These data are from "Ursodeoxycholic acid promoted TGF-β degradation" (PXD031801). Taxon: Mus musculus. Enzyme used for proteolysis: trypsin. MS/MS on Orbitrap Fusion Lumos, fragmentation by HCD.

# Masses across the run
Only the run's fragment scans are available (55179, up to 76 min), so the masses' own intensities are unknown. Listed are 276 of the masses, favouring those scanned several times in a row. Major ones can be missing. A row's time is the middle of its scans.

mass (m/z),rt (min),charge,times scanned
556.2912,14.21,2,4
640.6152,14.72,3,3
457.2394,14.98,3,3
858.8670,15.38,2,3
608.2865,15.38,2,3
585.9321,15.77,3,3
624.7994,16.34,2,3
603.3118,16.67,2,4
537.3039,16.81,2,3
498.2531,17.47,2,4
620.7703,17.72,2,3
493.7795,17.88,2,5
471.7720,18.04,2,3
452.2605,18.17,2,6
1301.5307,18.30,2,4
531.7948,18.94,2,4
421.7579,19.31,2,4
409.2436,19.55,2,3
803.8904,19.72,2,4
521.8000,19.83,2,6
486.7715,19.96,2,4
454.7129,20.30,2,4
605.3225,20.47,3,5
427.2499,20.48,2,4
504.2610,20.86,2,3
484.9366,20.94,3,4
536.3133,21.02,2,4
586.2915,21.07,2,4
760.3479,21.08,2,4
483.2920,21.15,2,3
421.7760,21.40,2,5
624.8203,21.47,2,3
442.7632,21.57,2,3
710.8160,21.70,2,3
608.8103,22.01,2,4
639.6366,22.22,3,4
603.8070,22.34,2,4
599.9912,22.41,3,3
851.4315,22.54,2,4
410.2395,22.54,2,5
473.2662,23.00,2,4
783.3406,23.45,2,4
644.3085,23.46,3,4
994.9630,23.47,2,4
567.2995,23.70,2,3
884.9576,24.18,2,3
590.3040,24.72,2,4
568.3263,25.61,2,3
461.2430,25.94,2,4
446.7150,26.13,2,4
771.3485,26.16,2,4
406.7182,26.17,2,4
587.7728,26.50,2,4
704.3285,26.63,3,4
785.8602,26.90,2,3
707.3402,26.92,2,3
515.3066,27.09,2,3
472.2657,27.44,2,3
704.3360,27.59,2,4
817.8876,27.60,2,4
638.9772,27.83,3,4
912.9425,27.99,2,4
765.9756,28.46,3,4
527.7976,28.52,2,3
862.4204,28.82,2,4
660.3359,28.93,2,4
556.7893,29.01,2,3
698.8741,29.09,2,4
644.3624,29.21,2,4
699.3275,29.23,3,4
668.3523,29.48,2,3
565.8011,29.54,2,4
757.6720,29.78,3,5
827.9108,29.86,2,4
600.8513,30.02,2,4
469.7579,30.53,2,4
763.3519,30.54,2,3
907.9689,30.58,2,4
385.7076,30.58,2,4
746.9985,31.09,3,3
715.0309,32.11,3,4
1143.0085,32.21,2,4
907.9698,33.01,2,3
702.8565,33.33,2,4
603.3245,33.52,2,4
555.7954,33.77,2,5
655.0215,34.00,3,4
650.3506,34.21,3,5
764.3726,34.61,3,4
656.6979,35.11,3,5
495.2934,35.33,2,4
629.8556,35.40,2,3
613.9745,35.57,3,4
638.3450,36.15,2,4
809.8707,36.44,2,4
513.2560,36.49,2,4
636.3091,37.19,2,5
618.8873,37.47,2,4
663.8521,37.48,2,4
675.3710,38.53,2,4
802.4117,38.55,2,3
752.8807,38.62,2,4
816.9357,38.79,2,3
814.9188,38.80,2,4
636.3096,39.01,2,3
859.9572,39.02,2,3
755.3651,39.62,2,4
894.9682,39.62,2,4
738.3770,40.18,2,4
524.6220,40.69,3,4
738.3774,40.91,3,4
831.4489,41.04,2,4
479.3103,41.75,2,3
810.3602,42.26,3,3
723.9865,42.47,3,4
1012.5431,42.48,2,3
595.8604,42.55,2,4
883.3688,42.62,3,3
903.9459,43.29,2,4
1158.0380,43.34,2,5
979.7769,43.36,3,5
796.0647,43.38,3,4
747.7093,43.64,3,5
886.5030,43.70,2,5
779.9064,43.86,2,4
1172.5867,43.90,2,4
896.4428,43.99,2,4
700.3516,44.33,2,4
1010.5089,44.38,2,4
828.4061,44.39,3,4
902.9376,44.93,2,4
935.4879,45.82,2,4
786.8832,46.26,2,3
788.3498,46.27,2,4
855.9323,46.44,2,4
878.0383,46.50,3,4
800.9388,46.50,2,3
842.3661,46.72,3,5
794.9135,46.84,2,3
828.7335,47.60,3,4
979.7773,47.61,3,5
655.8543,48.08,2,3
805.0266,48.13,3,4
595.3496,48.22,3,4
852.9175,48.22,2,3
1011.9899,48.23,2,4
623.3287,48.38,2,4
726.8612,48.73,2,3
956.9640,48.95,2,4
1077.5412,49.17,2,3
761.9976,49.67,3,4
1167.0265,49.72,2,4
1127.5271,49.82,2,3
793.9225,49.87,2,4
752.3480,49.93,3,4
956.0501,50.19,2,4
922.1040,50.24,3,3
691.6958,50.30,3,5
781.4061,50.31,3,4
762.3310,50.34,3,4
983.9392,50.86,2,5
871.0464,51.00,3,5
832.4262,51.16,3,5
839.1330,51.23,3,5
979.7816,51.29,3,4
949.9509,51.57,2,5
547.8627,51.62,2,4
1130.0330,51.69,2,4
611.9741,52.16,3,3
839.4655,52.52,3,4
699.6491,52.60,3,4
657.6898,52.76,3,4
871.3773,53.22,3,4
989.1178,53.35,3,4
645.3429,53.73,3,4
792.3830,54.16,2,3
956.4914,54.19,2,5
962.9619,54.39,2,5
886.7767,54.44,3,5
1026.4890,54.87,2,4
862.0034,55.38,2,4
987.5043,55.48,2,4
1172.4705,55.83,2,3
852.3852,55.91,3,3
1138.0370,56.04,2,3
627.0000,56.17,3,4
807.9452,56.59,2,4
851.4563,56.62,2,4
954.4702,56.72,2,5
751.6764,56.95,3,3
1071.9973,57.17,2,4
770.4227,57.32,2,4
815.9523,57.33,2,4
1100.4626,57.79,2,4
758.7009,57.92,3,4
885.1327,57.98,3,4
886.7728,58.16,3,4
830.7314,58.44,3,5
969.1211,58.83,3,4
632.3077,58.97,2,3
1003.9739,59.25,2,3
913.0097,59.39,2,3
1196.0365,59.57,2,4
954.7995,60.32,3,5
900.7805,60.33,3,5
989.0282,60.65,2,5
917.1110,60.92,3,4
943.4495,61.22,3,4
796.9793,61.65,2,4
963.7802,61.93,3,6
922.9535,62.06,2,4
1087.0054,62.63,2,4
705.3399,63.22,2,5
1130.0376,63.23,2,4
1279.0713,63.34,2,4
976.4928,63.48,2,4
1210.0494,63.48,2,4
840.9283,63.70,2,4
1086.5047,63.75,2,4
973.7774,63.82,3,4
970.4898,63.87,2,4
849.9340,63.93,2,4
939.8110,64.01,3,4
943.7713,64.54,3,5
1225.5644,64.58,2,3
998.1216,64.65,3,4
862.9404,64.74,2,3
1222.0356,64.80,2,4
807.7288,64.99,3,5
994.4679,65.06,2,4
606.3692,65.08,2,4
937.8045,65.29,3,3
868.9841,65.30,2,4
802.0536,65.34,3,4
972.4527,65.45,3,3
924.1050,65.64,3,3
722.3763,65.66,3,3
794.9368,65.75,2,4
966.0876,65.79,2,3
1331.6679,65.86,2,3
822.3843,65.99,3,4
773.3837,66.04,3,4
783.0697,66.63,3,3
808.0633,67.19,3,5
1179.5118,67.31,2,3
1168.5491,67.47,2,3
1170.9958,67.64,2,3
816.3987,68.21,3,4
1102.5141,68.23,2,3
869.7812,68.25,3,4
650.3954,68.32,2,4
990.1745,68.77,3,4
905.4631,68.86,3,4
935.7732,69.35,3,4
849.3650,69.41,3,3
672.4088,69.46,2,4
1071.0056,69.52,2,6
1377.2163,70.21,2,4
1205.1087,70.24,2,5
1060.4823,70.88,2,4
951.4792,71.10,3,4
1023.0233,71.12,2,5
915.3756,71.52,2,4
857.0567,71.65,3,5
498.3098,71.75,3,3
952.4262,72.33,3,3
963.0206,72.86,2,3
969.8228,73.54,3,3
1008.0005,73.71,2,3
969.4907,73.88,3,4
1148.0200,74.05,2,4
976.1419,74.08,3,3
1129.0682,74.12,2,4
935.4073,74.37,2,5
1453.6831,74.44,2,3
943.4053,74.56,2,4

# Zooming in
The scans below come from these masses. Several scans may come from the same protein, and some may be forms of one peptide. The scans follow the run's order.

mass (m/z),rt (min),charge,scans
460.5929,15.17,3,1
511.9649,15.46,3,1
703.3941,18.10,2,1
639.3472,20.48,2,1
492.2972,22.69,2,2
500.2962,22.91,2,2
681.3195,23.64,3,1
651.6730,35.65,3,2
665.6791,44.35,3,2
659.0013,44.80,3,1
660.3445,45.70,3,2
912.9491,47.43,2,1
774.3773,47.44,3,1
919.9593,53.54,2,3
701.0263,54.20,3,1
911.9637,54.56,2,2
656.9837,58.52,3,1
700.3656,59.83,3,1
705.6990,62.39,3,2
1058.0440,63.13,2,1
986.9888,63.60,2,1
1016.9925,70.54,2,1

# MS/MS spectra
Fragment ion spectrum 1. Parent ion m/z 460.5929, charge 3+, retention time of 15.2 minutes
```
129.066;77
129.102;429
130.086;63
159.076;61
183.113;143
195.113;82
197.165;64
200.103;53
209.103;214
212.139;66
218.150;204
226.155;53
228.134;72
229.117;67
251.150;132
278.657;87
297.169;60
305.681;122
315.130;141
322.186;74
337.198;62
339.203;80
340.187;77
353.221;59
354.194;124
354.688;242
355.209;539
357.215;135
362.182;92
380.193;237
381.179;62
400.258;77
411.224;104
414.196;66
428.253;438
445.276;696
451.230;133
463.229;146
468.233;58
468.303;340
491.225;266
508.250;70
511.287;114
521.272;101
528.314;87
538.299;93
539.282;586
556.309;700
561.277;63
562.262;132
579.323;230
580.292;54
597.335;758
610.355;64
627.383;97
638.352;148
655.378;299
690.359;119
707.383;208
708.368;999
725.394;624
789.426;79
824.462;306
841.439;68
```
Explained peaks:
- 708.368: y6-NH3
- 597.335: y5
- 556.309: b5
- 725.394: y6
- 539.282: b5-NH3
- 355.209: y3
- 428.253: b4
- 129.102: y1-H2O
- 824.462: y7
- 655.378: b6
- 354.688: y6-NH3 2+
- 380.193: int(ELH)
- 579.323: y5-H2O
- 209.103: int(HA)
- 707.383: y6-H2O
- 218.150: y2
- 638.352: b6-NH3
- 315.130: int(DAQ)
- 357.215: b3
- 451.230: int(ELHA)
- 251.150: int(LH)
- 354.194: y6-H2O 2+
- 411.224: b4-NH3
- 627.383: a6
- 538.299: b5-H2O
- 362.182: int(ELH-H2O)
- 278.657: b5 2+
- 528.314: a5
- 339.203: b3-H2O
- 400.258: a4
- 340.187: b3-NH3
- 322.186: int(LHA)
- 228.134: int(QV)
- 508.250: int(QELH)
- 229.117: int(LD)
- 414.196: int(DAQV)
- 130.086: y1-NH3
- 561.277: y10-NH3 2+
- 337.198: y3-H2O
- 200.103: int(AQ)
Proposed peptide: KLDAQVQELHAK
Conf.: 0.99

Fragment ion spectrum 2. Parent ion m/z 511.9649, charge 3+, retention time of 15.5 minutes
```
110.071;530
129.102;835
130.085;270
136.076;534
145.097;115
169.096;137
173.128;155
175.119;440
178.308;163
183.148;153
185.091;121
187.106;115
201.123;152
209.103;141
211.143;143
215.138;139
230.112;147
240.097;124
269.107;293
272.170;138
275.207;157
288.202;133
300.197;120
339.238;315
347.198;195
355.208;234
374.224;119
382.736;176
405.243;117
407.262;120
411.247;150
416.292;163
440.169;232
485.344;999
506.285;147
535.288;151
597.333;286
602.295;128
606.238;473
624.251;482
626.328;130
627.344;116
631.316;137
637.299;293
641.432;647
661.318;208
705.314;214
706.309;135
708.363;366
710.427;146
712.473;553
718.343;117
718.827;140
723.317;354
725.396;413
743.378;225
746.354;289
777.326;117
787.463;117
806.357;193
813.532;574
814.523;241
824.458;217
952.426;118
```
Explained peaks: -
Proposed peptide: none found

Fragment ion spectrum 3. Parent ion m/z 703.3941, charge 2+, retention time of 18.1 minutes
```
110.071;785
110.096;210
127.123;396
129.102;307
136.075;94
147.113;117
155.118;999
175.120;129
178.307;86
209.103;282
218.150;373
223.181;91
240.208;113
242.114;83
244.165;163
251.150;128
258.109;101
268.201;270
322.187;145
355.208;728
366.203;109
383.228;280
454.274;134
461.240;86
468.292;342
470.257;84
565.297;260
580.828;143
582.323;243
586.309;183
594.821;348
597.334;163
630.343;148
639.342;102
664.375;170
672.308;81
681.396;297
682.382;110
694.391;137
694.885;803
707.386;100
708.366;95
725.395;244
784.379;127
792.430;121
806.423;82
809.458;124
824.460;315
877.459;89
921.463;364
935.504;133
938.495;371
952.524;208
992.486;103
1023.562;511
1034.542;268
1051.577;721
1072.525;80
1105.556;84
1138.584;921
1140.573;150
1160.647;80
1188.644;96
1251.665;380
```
Against scan 1, the neutral mass is about 26.02 Da heavier. Recurring here: scan 1's y2, y3, y5, y6 and y7. Shifted by that mass: that scan's b3 to 383.228, b5 to 582.323, b6 to 681.396.
Explained peaks:
- 155.118: b1
- 1138.584: y10
- 694.885: prec-NH3 2+
- 110.071: imm(H)
- 355.208: y3
- 1051.577: b9
- 1023.562: y9
- 127.123: a1
- 1251.665: y11
- 218.150: y2
- 938.495: b8
- 921.463: b8-NH3
- 594.821: b10 2+
- 468.292: y4
- 824.460: y7
- 129.102: y1-H2O
- 681.396: b6
- 209.103: int(HA)
- 383.228: b3
- 268.201: b2
- 1034.542: b9-NH3
- 565.297: b5-NH3
- 725.395: y6
- 582.323: b5
- 952.524: y8
- 586.309: b10-NH3 2+
- 597.334: y5
- 630.343: b11 2+
- 322.187: int(LHA)
- 694.391: prec-H2O 2+
- 935.504: y8-NH3
- 251.150: int(LH)
- 809.458: b7
- 792.430: b7-NH3
- 147.113: y1
- 240.208: a2
- 366.203: b3-NH3
- 258.109: int(QE)
- 707.386: y6-H2O
- 1188.644: b10
- 708.366: y6-NH3
- 461.240: b8-NH3 2+
- 470.257: int(VQEL)
- 1160.647: a10
Proposed peptide: (+26)-KLDAQVQELHAK
Conf.: 0.90

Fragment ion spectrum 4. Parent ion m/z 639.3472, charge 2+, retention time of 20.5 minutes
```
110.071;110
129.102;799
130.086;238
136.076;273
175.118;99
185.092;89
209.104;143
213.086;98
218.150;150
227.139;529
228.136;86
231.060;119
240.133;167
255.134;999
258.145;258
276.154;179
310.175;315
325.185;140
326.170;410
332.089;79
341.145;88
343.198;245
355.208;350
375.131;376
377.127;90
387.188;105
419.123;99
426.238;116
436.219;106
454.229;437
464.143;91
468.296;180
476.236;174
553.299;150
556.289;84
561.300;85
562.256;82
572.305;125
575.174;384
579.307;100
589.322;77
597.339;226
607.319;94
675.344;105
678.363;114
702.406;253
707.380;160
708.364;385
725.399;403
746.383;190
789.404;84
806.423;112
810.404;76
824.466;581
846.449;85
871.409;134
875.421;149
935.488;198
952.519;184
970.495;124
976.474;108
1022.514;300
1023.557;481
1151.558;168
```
Against scan 3, this peptide measures about 128.09 Da lighter. Shared peaks include that scan's y2, y3, y4, y5, y6, y7, y8 and y9. Moved by the same mass: scan 3's b3 to 255.134 (b2 here), b5 to 454.229 (b4 here), b6 to 553.299 (b5 here), b8 to 810.404 (b7 here).
Explained peaks:
- 255.134: b2
- 129.102: y1-H2O
- 824.466: y7
- 227.139: a2
- 1023.557: y9
- 454.229: b4
- 326.170: b3
- 725.399: y6
- 708.364: y6-NH3
- 355.208: y3
- 130.086: y1-NH3
- 597.339: y5
- 935.488: y8-NH3
- 952.519: y8
- 468.296: y4
- 707.380: y6-H2O
- 218.150: y2
- 553.299: b5
- 209.104: int(HA)
- 110.071: imm(H)
- 436.219: b4-H2O
- 228.136: int(QV)
- 810.404: b7
Proposed peptide: (+26)-LDAQVQELHAK
Conf.: 0.90

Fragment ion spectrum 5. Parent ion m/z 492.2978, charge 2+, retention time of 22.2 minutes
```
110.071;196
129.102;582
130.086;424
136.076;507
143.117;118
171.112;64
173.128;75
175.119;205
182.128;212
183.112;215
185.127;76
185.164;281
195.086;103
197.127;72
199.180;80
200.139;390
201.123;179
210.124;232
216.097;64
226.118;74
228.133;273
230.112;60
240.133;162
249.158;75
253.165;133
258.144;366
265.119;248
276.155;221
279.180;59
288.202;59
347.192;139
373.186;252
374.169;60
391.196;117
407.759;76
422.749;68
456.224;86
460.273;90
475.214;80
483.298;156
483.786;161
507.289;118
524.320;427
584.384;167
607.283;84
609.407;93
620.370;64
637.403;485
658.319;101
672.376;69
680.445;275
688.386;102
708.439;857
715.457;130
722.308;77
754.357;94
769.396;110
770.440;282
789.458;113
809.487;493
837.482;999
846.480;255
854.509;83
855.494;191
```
Explained peaks:
- 837.482: b7
- 708.439: b6
- 129.102: y1-H2O
- 809.487: a7
- 637.403: b5
- 524.320: b4
- 130.086: y1-NH3
- 258.144: y2-H2O
- 680.445: a6
- 276.155: y2
- 483.786: prec-NH3 2+
- 347.192: y3
- 507.289: b4-NH3
- 688.386: y6
- 609.407: a5
- 460.273: y4
- 422.749: y7 2+
- 620.370: b5-NH3
- 279.180: b2-NH3
Proposed peptide: (+26)-LRVELAEK
Conf.: 0.90

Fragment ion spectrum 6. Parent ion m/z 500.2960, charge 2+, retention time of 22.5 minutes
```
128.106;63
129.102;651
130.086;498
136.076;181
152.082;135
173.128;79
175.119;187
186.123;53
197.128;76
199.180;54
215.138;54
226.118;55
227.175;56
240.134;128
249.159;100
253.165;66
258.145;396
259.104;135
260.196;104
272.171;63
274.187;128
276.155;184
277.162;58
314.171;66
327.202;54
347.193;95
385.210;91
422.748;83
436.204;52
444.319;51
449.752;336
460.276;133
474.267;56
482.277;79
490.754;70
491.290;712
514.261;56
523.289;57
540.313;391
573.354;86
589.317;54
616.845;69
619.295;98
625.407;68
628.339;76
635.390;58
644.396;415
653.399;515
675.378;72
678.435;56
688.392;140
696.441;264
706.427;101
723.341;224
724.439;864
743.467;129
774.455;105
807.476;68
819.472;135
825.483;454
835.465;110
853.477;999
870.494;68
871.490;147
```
Against scan 5, this peptide measures about 16.00 Da heavier. Recurring here: that scan's y2, y3, y4, y6 and y7 2+. Shifted by that mass: that scan's b4 to 540.313, b5 to 653.399, b6 to 724.439, b7 to 853.477.
Explained peaks:
- 853.477: b7
- 724.439: b6
- 491.290: prec-H2O 2+
- 129.102: y1-H2O
- 653.399: b5
- 130.086: y1-NH3
- 825.483: a7
- 258.145: y2-H2O
- 540.313: b4
- 696.441: a6
- 276.155: y2
- 688.392: y6
- 460.276: y4
- 835.465: b7-H2O
- 706.427: b6-H2O
- 347.193: y3
- 422.748: y7 2+
- 625.407: a5
- 314.171: int(ELA)
- 128.106: a1
- 635.390: b5-H2O
- 523.289: b4-NH3
- 327.202: b5 2+
- 589.317: y5
Proposed peptide: (ac)-LRVELAEK
Conf.: 0.90

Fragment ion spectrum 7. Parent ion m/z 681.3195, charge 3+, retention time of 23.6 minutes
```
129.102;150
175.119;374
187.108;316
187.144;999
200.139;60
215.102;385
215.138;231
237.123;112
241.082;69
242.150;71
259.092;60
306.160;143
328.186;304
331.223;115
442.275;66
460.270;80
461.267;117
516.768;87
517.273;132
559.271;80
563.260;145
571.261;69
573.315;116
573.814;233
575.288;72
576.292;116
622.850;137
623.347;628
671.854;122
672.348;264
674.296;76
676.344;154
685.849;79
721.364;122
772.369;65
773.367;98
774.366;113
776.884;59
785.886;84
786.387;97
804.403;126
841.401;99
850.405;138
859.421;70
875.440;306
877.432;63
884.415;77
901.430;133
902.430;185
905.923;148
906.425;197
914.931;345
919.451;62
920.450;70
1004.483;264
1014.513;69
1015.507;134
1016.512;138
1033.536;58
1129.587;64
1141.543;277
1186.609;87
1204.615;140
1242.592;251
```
Explained peaks: -
Proposed peptide: not identified

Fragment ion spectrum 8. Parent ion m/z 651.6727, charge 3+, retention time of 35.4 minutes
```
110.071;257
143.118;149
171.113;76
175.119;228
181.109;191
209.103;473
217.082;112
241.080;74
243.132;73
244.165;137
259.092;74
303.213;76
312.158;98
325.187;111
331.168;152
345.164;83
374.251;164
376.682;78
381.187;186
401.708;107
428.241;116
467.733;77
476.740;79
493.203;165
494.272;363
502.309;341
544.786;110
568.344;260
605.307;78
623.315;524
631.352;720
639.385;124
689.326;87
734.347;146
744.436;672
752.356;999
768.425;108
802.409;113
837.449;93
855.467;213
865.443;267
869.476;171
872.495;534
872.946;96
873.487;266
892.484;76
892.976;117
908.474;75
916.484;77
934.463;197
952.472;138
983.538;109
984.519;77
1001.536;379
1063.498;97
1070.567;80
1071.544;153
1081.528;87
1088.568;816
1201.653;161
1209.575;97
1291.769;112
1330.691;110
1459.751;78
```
Explained peaks:
- 752.356: b7
- 1088.568: y9
- 631.352: y5
- 744.436: y6
- 872.495: y7
- 623.315: b6
- 209.103: b2
- 1001.536: y8
- 494.272: b5
- 502.309: y4
- 865.443: b8
- 110.071: imm(H)
- 175.119: y1
- 855.467: y7-NH3
- 934.463: b9-H2O
- 181.109: a2
- 381.187: b4
- 374.251: y3
- 1201.653: y10
- 1071.544: y9-NH3
- 734.347: b7-H2O
- 952.472: b9
- 428.241: y7-NH3 2+
- 217.082: int(SE)
- 544.786: y9 2+
- 1330.691: y11
- 312.158: b6 2+
- 1209.575: b11
- 1063.498: b10-H2O
- 837.449: a8
- 1070.567: y9-H2O
- 476.740: b9 2+
- 1459.751: y12
- 376.682: b7 2+
- 605.307: b6-H2O
- 467.733: b9-H2O 2+
- 984.519: y8-NH3
- 303.213: y2
- 908.474: y16 2+
- 241.080: int(EE-H2O)
- 259.092: int(EE)
- 243.132: int(LE)
Proposed peptide: HATALEELSEQLEQAKR
Conf.: 0.99

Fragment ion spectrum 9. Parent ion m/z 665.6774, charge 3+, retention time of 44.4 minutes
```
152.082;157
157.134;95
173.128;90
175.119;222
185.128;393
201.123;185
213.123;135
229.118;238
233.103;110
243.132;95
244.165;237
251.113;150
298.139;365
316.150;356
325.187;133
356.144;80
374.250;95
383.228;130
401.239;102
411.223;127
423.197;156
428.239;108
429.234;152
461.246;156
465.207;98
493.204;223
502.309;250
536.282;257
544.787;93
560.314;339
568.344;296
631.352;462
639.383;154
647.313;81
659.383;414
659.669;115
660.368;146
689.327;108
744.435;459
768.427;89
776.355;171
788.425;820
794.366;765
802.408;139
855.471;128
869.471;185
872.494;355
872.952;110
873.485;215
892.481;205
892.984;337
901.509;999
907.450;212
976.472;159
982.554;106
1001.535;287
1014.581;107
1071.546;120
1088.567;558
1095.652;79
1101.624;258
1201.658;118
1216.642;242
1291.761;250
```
Relative to scan 8, the neutral mass is about 42.01 Da heavier. Recurring here: scan 8's y4, y5, y6, y7, y8, y9, y9 2+ and y10. Shifted by that mass: that scan's b2 to 251.113, b4 to 423.197, b5 to 536.282, b7 to 794.366, b8 to 907.450.
Explained peaks:
- 794.366: b7
- 1088.567: y9
- 631.352: y5
- 744.435: y6
- 872.494: y7
- 1001.535: y8
- 536.282: b5
- 502.309: y4
- 175.119: y1
- 907.450: b8
- 776.355: b7-H2O
- 976.472: b9-H2O
- 152.082: a1
- 423.197: b4
- 251.113: b2
- 855.471: y7-NH3
- 1071.546: y9-NH3
- 1201.658: y10
- 659.669: prec-H2O 3+
- 872.952: y15 2+
- 233.103: b2-H2O
- 428.239: y7-NH3 2+
- 374.250: y3
- 544.787: y9 2+
- 647.313: b6-H2O
Proposed peptide: (ac)-HATALEELSEQLEQAKR
Conf.: 0.55

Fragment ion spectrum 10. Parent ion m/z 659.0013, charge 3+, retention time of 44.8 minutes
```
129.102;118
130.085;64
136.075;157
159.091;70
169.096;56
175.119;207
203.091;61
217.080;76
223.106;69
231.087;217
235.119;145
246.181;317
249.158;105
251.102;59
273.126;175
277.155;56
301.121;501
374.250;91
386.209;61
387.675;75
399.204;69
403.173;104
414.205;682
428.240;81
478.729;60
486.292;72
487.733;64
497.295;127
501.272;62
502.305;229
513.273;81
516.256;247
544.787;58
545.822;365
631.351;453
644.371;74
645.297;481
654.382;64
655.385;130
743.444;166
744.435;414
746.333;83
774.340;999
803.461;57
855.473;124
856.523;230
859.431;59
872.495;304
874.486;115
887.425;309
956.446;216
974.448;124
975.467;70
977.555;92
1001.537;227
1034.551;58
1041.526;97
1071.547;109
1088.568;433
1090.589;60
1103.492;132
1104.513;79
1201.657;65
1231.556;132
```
Explained peaks: -
Proposed peptide: no reliable match

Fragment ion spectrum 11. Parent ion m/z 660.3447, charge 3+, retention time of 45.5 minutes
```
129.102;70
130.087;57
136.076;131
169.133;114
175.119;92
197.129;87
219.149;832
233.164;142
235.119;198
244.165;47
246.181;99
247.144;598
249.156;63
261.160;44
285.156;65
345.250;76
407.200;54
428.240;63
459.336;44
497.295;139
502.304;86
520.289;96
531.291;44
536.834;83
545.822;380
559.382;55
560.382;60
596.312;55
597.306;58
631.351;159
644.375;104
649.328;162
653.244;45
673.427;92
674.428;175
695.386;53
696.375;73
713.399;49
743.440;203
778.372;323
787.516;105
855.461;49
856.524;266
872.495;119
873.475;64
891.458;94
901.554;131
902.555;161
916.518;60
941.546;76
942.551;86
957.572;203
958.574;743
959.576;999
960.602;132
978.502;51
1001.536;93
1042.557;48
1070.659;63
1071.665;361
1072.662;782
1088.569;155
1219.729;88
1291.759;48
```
Explained peaks:
- 778.372: b7
- 235.119: b2
- 649.328: b6
- 631.351: y5
- 1088.569: y9
- 872.495: y7
- 520.289: b5
- 891.458: b8
- 1001.536: y8
- 175.119: y1
- 502.304: y4
- 428.240: y7-NH3 2+
- 407.200: b4
- 855.461: y7-NH3
Proposed peptide: (+26)-HATALEELSEQLEQAKR
Conf.: 0.30

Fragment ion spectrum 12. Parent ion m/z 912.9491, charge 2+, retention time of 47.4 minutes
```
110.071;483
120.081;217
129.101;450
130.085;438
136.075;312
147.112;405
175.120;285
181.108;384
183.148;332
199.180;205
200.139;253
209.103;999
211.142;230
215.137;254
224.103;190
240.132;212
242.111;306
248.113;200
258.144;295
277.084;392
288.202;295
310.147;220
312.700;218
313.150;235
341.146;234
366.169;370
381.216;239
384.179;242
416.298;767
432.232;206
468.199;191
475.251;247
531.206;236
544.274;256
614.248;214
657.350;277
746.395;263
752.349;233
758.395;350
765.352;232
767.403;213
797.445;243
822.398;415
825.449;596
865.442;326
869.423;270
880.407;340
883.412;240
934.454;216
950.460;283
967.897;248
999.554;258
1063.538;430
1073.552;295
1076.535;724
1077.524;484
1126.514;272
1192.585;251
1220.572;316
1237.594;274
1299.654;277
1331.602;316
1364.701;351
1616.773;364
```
Explained peaks:
- 209.103: b2
- 110.071: imm(H)
- 129.101: y1-H2O
- 130.085: y1-NH3
- 147.112: y1
- 181.108: a2
- 1616.773: y14
- 758.395: y13 2+
- 865.442: b8
- 1073.552: y9
- 1237.594: b11
- 200.139: y2-H2O
- 475.251: y4
- 752.349: b7
- 310.147: b3
Proposed peptide: HATALEELS(fo)EQLEQAK
Conf.: 0.35

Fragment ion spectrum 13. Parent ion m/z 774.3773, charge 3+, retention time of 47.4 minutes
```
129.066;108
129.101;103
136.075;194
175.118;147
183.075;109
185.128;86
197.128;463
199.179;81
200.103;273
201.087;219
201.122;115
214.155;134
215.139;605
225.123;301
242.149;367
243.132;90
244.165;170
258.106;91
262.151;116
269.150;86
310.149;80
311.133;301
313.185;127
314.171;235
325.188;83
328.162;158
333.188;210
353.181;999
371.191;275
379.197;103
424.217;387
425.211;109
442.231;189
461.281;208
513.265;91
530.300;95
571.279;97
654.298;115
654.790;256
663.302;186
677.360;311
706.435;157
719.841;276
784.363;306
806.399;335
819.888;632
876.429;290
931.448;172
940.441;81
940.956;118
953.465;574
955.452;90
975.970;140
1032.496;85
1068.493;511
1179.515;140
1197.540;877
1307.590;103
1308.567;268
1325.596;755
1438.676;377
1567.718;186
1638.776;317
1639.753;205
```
Explained peaks:
- 353.181: b3-H2O
- 1197.540: y10
- 1325.596: y11
- 819.888: y14 2+
- 215.139: a2
- 953.465: y8
- 1068.493: y9
- 424.217: b4-H2O
- 1438.676: y12
- 242.149: int(LQ)
- 806.399: y7
- 677.360: y6
- 784.363: y13 2+
- 225.123: b2-H2O
- 876.429: y15 2+
- 719.841: y12 2+
- 371.191: b3
- 200.103: int(QA)
- 1308.567: y11-NH3
- 654.790: y11-NH3 2+
- 314.171: int(IAE)
- 201.087: int(AE)
- 333.188: y3
- 461.281: y4
- 442.231: b4
- 663.302: y11 2+
- 1567.718: y13
- 931.448: y16-H2O 2+
- 328.162: int(QAQ)
- 175.118: y1
- 975.970: y17 2+
- 1179.515: y10-H2O
- 214.155: int(LQ-CO)
- 313.185: int(LQA)
- 262.151: y2
- 654.298: y11-H2O 2+
- 183.075: int(AE-H2O)
- 1307.590: y11-H2O
- 258.106: int(QE)
- 243.132: b2
- 185.128: int(IA)
Proposed peptide: ELQAQIAELQEDFESEKASR
Conf.: 0.99

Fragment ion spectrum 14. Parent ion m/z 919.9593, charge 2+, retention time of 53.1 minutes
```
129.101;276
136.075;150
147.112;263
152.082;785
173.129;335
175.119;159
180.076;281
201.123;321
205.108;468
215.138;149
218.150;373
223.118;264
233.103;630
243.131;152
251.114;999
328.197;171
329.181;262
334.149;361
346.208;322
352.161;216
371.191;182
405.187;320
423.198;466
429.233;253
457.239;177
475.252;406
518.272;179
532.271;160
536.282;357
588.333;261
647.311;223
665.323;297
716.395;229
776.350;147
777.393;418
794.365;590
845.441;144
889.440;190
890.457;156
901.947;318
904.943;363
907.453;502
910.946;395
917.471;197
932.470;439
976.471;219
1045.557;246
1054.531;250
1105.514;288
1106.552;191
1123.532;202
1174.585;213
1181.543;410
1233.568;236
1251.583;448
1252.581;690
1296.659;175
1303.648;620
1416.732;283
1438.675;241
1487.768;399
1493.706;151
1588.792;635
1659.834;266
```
Explained peaks:
- 251.114: b2
- 152.082: a1
- 1252.581: b11 M+1
- 1588.792: y14
- 233.103: b2-H2O
- 1303.648: y11
- 794.365: b7
- 907.453: b8
- 423.198: b4
- 1251.583: b11
- 932.470: y8
- 475.252: y4
- 1487.768: y13
- 910.946: prec-H2O 2+
- 218.150: y2
- 334.149: b3-H2O
- 536.282: b5
- 346.208: y3
- 201.123: y2-NH3
- 405.187: b4-H2O
- 665.323: b6
- 1105.514: b10-H2O
- 1416.732: y12
- 180.076: b1
- 129.101: y1-H2O
- 1659.834: y15
- 223.118: a2
- 147.112: y1
- 329.181: y3-NH3
- 588.333: y5
- 1045.557: y9
- 1233.568: b11-H2O
- 716.395: y6
- 647.311: b6-H2O
- 976.471: b9-H2O
- 352.161: b3
- 1174.585: y10
- 1123.532: b10
- 889.440: b8-H2O
- 371.191: int(EQL)
- 518.272: b5-H2O
- 457.239: y4-H2O
- 328.197: y3-H2O
- 1493.706: b13
- 776.350: b7-H2O
- 845.441: y7
Proposed peptide: (ac)-HATALEELSEQLEQAK
Conf.: 0.90

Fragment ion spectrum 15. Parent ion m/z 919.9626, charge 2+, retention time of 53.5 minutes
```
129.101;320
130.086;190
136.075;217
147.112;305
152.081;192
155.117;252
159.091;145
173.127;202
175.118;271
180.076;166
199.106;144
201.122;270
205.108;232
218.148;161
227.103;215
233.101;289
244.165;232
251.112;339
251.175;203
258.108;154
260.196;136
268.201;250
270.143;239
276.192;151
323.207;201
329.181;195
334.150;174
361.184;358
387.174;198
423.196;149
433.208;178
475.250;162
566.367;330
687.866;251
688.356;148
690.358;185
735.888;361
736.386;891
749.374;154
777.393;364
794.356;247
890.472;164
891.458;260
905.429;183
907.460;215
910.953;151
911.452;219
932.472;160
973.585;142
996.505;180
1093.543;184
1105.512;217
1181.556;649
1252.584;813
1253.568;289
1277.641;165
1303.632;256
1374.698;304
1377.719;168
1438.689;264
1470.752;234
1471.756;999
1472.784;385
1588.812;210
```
The same precursor as scan 14 and at about the same time. The peaks in common include scan 14's b7, b8, y1, y2, y4, y8, y11 and y14.
Explained peaks:
- 251.112: b2
- 129.101: y1-H2O
- 147.112: y1
- 233.101: b2-H2O
- 201.122: y2-NH3
- 1303.632: y11
- 794.356: b7
- 1470.752: y13-NH3
- 911.452: prec-NH3 2+
- 1105.512: b10-H2O
- 907.460: b8
- 1588.812: y14
- 329.181: y3-NH3
- 152.081: a1
- 130.086: y1-NH3
- 334.150: b3-H2O
- 180.076: b1
- 475.250: y4
- 218.148: y2
- 932.472: y8
- 910.953: prec-H2O 2+
- 423.196: b4
Proposed peptide: (ac)-HATALEELSEQLEQAK
Conf.: 0.75

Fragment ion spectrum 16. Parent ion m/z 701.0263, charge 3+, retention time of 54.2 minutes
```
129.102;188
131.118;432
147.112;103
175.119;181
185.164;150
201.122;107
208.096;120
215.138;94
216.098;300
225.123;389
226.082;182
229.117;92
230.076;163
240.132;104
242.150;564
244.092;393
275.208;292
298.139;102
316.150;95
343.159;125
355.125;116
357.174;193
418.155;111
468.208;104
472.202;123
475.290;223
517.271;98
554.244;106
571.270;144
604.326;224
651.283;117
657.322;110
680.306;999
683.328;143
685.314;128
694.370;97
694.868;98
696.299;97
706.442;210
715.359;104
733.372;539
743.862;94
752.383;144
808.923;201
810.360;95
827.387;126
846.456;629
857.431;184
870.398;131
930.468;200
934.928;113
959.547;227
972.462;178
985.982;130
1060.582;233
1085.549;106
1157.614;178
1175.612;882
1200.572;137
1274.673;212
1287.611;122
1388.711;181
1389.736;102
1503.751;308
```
Explained peaks:
- 1175.612: y10
- 846.456: y7
- 242.150: b2
- 733.372: y6
- 244.092: int(NE)
- 225.123: b2-NH3
- 1503.751: y13
- 216.098: int(NE-CO)
- 275.208: y2
- 1060.582: y9
- 959.547: y8
- 604.326: y5
- 475.290: y4
- 1274.673: y11
- 808.923: y14 2+
- 930.468: y16 2+
- 357.174: int(NEL)
- 129.102: y1-H2O
- 226.082: int(NE-H2O)
- 1388.711: y12
- 1157.614: y10-H2O
- 230.076: int(DN)
- 752.383: y13 2+
- 985.982: y17-NH3 2+
- 827.387: b7
- 343.159: int(LDN)
- 472.202: int(NELD)
- 201.122: int(LD-CO)
- 468.208: b4-NH3
- 715.359: y6-H2O
- 147.112: y1
- 298.139: int(VS(fo)T-H2O)
- 694.868: y12 2+
- 810.360: b7-NH3
- 316.150: int(VS(fo)T)
- 743.862: y13-NH3 2+
- 215.138: int(TL)
- 229.117: int(LD)
Proposed peptide: LQNELDNVS(fo)TLLEEAEKK
Conf.: 0.85

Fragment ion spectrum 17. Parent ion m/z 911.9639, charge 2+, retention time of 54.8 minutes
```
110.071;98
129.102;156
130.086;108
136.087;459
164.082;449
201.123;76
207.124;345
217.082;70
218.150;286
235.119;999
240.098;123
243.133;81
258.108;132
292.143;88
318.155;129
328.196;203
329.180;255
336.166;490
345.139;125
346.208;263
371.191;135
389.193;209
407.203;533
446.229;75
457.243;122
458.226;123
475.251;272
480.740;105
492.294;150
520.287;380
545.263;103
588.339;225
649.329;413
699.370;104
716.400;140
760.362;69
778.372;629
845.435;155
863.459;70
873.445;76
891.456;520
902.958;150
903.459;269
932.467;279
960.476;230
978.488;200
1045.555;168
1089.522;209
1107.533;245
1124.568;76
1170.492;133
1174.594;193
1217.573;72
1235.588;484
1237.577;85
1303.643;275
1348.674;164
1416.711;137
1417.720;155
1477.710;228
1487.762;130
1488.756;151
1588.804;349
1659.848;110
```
Relative to scan 14, this peptide measures about 15.99 Da lighter. Shared peaks include scan 14's y8, y9, y10, y11, y12, y13, y14 and y15. Moved by the same mass: scan 14's b1 to 164.082, b2 to 235.119, b3 to 336.166, b4 to 407.203, b5 to 520.287.
Explained peaks:
- 235.119: b2
- 778.372: b7
- 407.203: b4
- 891.456: b8
- 336.166: b3
- 1235.588: b11
- 136.087: a1
- 164.082: b1
- 649.329: b6
- 520.287: b5
- 1588.804: y14
- 207.124: a2
- 218.150: y2
- 932.467: y8
- 1303.643: y11
- 475.251: y4
- 903.459: prec-H2O 2+ M+1
- 346.208: y3
- 329.180: y3-NH3
- 1107.533: b10
- 960.476: b9-H2O
- 1477.710: b13
- 588.339: y5
- 389.193: b4-H2O
- 1089.522: b10-H2O
- 328.196: y3-H2O
- 978.488: b9
- 1174.594: y10
- 1045.555: y9
- 1348.674: b12
- 129.102: y1-H2O
- 845.435: y7
- 1417.720: y12 M+1
- 1488.756: y13 M+1
- 902.958: prec-H2O 2+
- 492.294: a5
- 716.400: y6
- 1416.711: y12
- 371.191: int(EQL)
- 258.108: int(EQ)
- 1487.762: y13
- 318.155: b3-H2O
- 345.139: int(SEQ)
- 240.098: int(EQ-H2O)
- 458.226: y4-NH3
- 457.243: y4-H2O
- 1659.848: y15
- 130.086: y1-NH3
- 480.740: b9-H2O 2+
- 699.370: y6-NH3
- 545.263: b10-H2O 2+
- 110.071: imm(H)
- 243.133: int(LE)
- 201.123: y2-NH3
- 873.445: b8-H2O
- 446.229: b8 2+
- 1217.573: b11-H2O
- 217.082: int(SE)
- 863.459: a8
- 760.362: b7-H2O
Proposed peptide: (+26)-HATALEELSEQLEQAK
Conf.: 0.85

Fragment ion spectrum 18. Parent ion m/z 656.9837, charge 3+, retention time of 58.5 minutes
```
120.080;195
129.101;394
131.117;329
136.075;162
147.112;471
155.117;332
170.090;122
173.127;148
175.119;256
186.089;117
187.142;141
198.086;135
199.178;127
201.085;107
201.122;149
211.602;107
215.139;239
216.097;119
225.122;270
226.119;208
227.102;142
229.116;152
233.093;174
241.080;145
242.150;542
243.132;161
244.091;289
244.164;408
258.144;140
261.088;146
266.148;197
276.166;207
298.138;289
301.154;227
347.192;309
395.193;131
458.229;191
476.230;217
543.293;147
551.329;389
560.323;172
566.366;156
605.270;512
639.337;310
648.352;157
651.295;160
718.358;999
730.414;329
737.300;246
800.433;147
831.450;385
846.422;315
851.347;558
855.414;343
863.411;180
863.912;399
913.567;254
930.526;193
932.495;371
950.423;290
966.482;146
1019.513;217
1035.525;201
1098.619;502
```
Explained peaks:
- 718.358: y6
- 851.347: b7
- 242.150: b2
- 605.270: y5
- 147.112: y1
- 129.101: y1-H2O
- 831.450: y7
- 932.495: y8
- 347.192: y3
- 950.423: b8
- 225.122: b2-NH3
- 737.300: b6
- 1019.513: y9
- 476.230: y4
- 458.229: y4-H2O
- 651.295: prec-NH3 3+
- 258.144: y2-H2O
Proposed peptide: LQNELDNVSTLLEEAEK with an aluminium ion in place of three protons (+23.958 Da); the site is not settled
Conf.: 0.90

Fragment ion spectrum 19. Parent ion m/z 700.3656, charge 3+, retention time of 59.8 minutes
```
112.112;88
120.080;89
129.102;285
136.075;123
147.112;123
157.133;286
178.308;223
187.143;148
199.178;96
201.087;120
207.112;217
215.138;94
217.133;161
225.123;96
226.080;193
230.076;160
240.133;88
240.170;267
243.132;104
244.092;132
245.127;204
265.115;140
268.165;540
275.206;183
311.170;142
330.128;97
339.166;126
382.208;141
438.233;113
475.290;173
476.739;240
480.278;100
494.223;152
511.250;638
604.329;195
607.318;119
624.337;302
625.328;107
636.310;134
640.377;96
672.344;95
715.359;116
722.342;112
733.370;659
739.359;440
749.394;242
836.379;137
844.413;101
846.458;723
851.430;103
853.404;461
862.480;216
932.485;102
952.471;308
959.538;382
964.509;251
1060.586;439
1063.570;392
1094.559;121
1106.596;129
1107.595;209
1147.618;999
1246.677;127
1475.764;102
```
Against scan 16, this peptide measures about 1.98 Da lighter. Recurring here: that scan's y1, y2, y4, y5, y6, y7, y8 and y9.
Explained peaks:
- 1147.618: y10
- 846.458: y7
- 733.370: y6
- 511.250: b4
- 268.165: b2
- 853.404: b7
- 739.359: b6
- 1060.586: y9
- 959.538: y8
- 952.471: b8
- 624.337: b5
- 129.102: y1-H2O
- 240.170: a2
- 604.329: y5
- 226.080: int(NE-H2O)
- 275.206: y2
- 475.290: y4
- 230.076: int(DN)
- 494.223: b4-NH3
- 187.143: int(TL-CO)
- 382.208: b3
- 836.379: b7-NH3
- 244.092: int(NE)
- 1246.677: y11
- 147.112: y1
- 201.087: int(EA)
- 715.359: y6-H2O
- 722.342: b6-NH3
- 243.132: int(EL)
- 1475.764: y13
- 480.278: y8 2+
- 330.128: int(EEA)
- 225.123: int(EL-H2O)
- 215.138: int(TL)
- 112.112: a1
Proposed peptide: (+26)-LQNELDNVSTLLEEAEKK
Conf.: 0.90

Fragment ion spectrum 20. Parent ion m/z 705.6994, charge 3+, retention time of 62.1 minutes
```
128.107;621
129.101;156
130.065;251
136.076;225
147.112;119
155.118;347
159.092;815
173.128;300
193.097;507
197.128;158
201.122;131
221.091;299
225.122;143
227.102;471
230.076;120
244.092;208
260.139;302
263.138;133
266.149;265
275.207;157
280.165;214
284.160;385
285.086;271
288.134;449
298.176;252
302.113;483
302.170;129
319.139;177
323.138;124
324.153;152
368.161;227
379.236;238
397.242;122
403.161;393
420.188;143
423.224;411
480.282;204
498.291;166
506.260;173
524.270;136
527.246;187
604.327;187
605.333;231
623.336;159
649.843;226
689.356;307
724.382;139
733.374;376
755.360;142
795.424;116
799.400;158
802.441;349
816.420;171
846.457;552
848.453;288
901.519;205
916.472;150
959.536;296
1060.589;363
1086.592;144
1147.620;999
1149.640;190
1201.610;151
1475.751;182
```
Compared with scan 16, this peptide measures about 14.02 Da heavier. The peaks in common include scan 16's y1, y2, y5, y6, y7, y8 and y9.
Explained peaks:
- 1147.620: y10
- 128.107: a1
- 846.457: y7
- 284.160: b2
- 733.374: y6
- 1060.589: y9
- 959.536: y8
- 266.149: b2-H2O
- 480.282: y8 2+
- 604.327: y5
- 527.246: b4
- 1475.751: y13
- 275.207: y2
- 129.101: y1-H2O
- 916.472: y16 2+
- 755.360: b6
- 302.170: int(STL)
- 147.112: y1
Proposed peptide: (ac)-LQNELDNVSTLLEEAEKK
Conf.: 0.85

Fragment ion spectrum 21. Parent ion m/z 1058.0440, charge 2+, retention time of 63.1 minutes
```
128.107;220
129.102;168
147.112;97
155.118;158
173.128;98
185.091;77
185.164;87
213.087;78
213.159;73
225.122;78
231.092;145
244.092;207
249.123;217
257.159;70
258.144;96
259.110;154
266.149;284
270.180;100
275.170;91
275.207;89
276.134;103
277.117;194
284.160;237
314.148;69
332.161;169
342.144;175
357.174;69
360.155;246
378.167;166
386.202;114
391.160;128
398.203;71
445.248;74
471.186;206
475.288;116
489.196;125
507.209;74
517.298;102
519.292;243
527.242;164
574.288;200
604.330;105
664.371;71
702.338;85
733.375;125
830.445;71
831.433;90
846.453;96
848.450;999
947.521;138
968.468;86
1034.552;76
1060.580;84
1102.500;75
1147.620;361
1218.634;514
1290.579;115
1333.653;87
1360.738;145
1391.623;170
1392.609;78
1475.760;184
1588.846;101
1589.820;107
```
The same neutral mass as scan 20, at another charge. The peaks in common include that scan's y1, y2, y5, y6, y7, y9, y10 and y13.
Explained peaks:
- 1147.620: y10
- 266.149: b2-H2O
- 284.160: b2
- 128.107: a1
- 1475.760: y13
- 129.102: y1-H2O
- 527.242: b4
- 1360.738: y12
- 733.375: y6
- 475.288: y4
- 604.330: y5
- 1588.846: y14
- 147.112: y1
- 846.453: y7
- 275.207: y2
- 968.468: b8
- 1060.580: y9
- 398.203: b3
- 357.174: int(NEL)
Proposed peptide: (ac)-LQNELDNVSTLLEEAEKK
Conf.: 0.80

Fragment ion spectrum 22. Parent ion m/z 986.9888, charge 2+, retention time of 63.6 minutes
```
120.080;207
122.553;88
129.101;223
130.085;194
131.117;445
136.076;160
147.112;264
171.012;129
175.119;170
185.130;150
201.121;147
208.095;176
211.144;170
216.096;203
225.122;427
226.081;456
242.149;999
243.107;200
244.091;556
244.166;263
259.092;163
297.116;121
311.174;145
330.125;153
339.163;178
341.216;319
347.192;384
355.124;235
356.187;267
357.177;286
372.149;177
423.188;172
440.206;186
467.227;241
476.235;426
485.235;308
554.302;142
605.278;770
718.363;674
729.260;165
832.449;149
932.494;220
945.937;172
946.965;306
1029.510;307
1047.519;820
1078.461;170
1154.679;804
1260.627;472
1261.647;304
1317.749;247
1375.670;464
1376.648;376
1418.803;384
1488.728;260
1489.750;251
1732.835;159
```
Compared with scan 16, the neutral mass is about 128.09 Da lighter. The peaks in common include scan 16's b2 and y1. Shifted by that mass: scan 16's y4 to 347.192 (y3 here), y5 to 476.235 (y4 here), y6 to 605.278 (y5 here), y7 to 718.363 (y6 here), y9 to 932.494 (y8 here).
Explained peaks:
- 242.149: b2
- 1047.519: y9
- 605.278: y5
- 718.363: y6
- 244.091: int(NE)
- 1260.627: y11
- 1375.670: y12
- 226.081: int(NE-H2O)
- 225.122: b2-NH3
- 476.235: y4
- 347.192: y3
- 485.235: b4
- 1029.510: y9-H2O
- 357.177: int(NEL)
- 356.187: b3
- 147.112: y1
- 1488.728: y13
- 467.227: b4-H2O
- 129.101: y1-H2O
- 932.494: y8
- 216.096: int(NE-CO)
- 243.107: int(QN)
- 130.085: y1-NH3
- 339.163: b3-NH3
- 372.149: int(QNE)
- 259.092: int(EE)
Proposed peptide: LQNELDNVS(fo)TLLEEAEK
Conf.: 0.85

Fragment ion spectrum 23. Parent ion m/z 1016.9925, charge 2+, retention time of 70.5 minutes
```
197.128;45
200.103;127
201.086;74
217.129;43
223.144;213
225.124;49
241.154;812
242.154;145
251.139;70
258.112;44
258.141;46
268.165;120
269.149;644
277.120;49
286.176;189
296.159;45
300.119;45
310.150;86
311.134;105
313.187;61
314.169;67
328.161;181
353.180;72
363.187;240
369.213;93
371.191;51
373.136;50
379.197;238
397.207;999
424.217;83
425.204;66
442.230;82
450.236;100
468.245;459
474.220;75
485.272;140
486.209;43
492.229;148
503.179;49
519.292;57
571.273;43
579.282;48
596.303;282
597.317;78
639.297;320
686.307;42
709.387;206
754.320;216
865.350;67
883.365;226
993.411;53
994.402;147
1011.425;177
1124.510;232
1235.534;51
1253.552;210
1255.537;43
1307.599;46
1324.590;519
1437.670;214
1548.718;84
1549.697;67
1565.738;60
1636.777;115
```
Explained peaks:
- 397.207: b3
- 241.154: a2
- 269.149: b2
- 1324.590: y11
- 468.245: b4
- 639.297: y5
- 596.303: b5
- 363.187: y3
- 379.197: b3-H2O
- 1124.510: y9
- 883.365: y7
- 754.320: y6
- 1437.670: y12
- 1253.552: y10
- 709.387: b6
- 328.161: int(QAQ)
- 1011.425: y8
- 492.229: y4
- 994.402: y8-NH3
- 200.103: int(QA)
- 1636.777: y14
- 450.236: b4-H2O
- 369.213: a3
- 442.230: int(QIAE)
- 474.220: y4-H2O
- 201.086: int(AE)
- 353.180: int(ELQ-H2O)
- 251.139: b2-H2O
- 865.350: y7-H2O
- 314.169: int(IAE)
- 313.187: int(LQA)
- 1565.738: y13
- 993.411: y8-H2O
- 371.191: int(ELQ)
- 1235.534: y10-H2O
- 373.136: int(QED)
- 277.120: int(FE)
- 579.282: b5-NH3
- 258.141: y2-H2O
- 296.159: int(IAE-H2O)
Proposed peptide: (+26)-ELQAQIAELQEDFESEK
Conf.: 0.90

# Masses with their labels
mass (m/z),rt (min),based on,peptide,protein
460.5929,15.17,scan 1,KLDAQVQELHAK,Myh10
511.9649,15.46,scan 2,unassigned,-
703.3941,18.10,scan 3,(+26)-KLDAQVQELHAK,Myh10
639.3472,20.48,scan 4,(+26)-LDAQVQELHAK,Myh10
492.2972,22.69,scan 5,(+26)-LRVELAEK,Myh10
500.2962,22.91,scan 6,(ac)-LRVELAEK,Myh10
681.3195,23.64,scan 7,unassigned,-
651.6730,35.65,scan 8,HATALEELSEQLEQAKR,Myh10
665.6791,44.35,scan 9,(ac)-HATALEELSEQLEQAKR (uncertain),"Myh10, if the peptide is right"
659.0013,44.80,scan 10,unassigned,-
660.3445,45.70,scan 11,(+26)-HATALEELSEQLEQAKR (only a guess),"Myh10, if the peptide is right"
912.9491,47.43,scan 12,HATALEELS(fo)EQLEQAK (only a guess),"Myh10, if the peptide is right"
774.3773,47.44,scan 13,ELQAQIAELQEDFESEKASR,Myh10
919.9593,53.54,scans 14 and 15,(ac)-HATALEELSEQLEQAK,Myh10
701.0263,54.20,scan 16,LQNELDNVS(fo)TLLEEAEKK,Myh10
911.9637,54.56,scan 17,(+26)-HATALEELSEQLEQAK,Myh10
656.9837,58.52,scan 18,"LQNELDNVSTLLEEAEK and an aluminium ion in place of three protons (+23.958 Da), position not fixed by the fragments",Myh10
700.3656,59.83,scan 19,(+26)-LQNELDNVSTLLEEAEKK,Myh10
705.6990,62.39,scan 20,(ac)-LQNELDNVSTLLEEAEKK,Myh10
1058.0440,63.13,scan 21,(ac)-LQNELDNVSTLLEEAEKK (uncertain),"Myh10, if the peptide is right"
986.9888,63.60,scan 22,LQNELDNVS(fo)TLLEEAEK,Myh10
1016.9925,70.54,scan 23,(+26)-ELQAQIAELQEDFESEK,Myh10

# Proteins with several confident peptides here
- Scans 1, 3, 4, 5, 6, 8, 13, 14, 16, 17, 18, 19, 20, 22 and 23: 9 peptides of Myosin-10 (Myh10, Q61879). These scans cover residues 1115-1134, 1201-1217, 1256-1267, 1274-1281 and 1285-1302 of its 1976 residues. Scans 9, 11, 12, 15 and 21 may belong here too.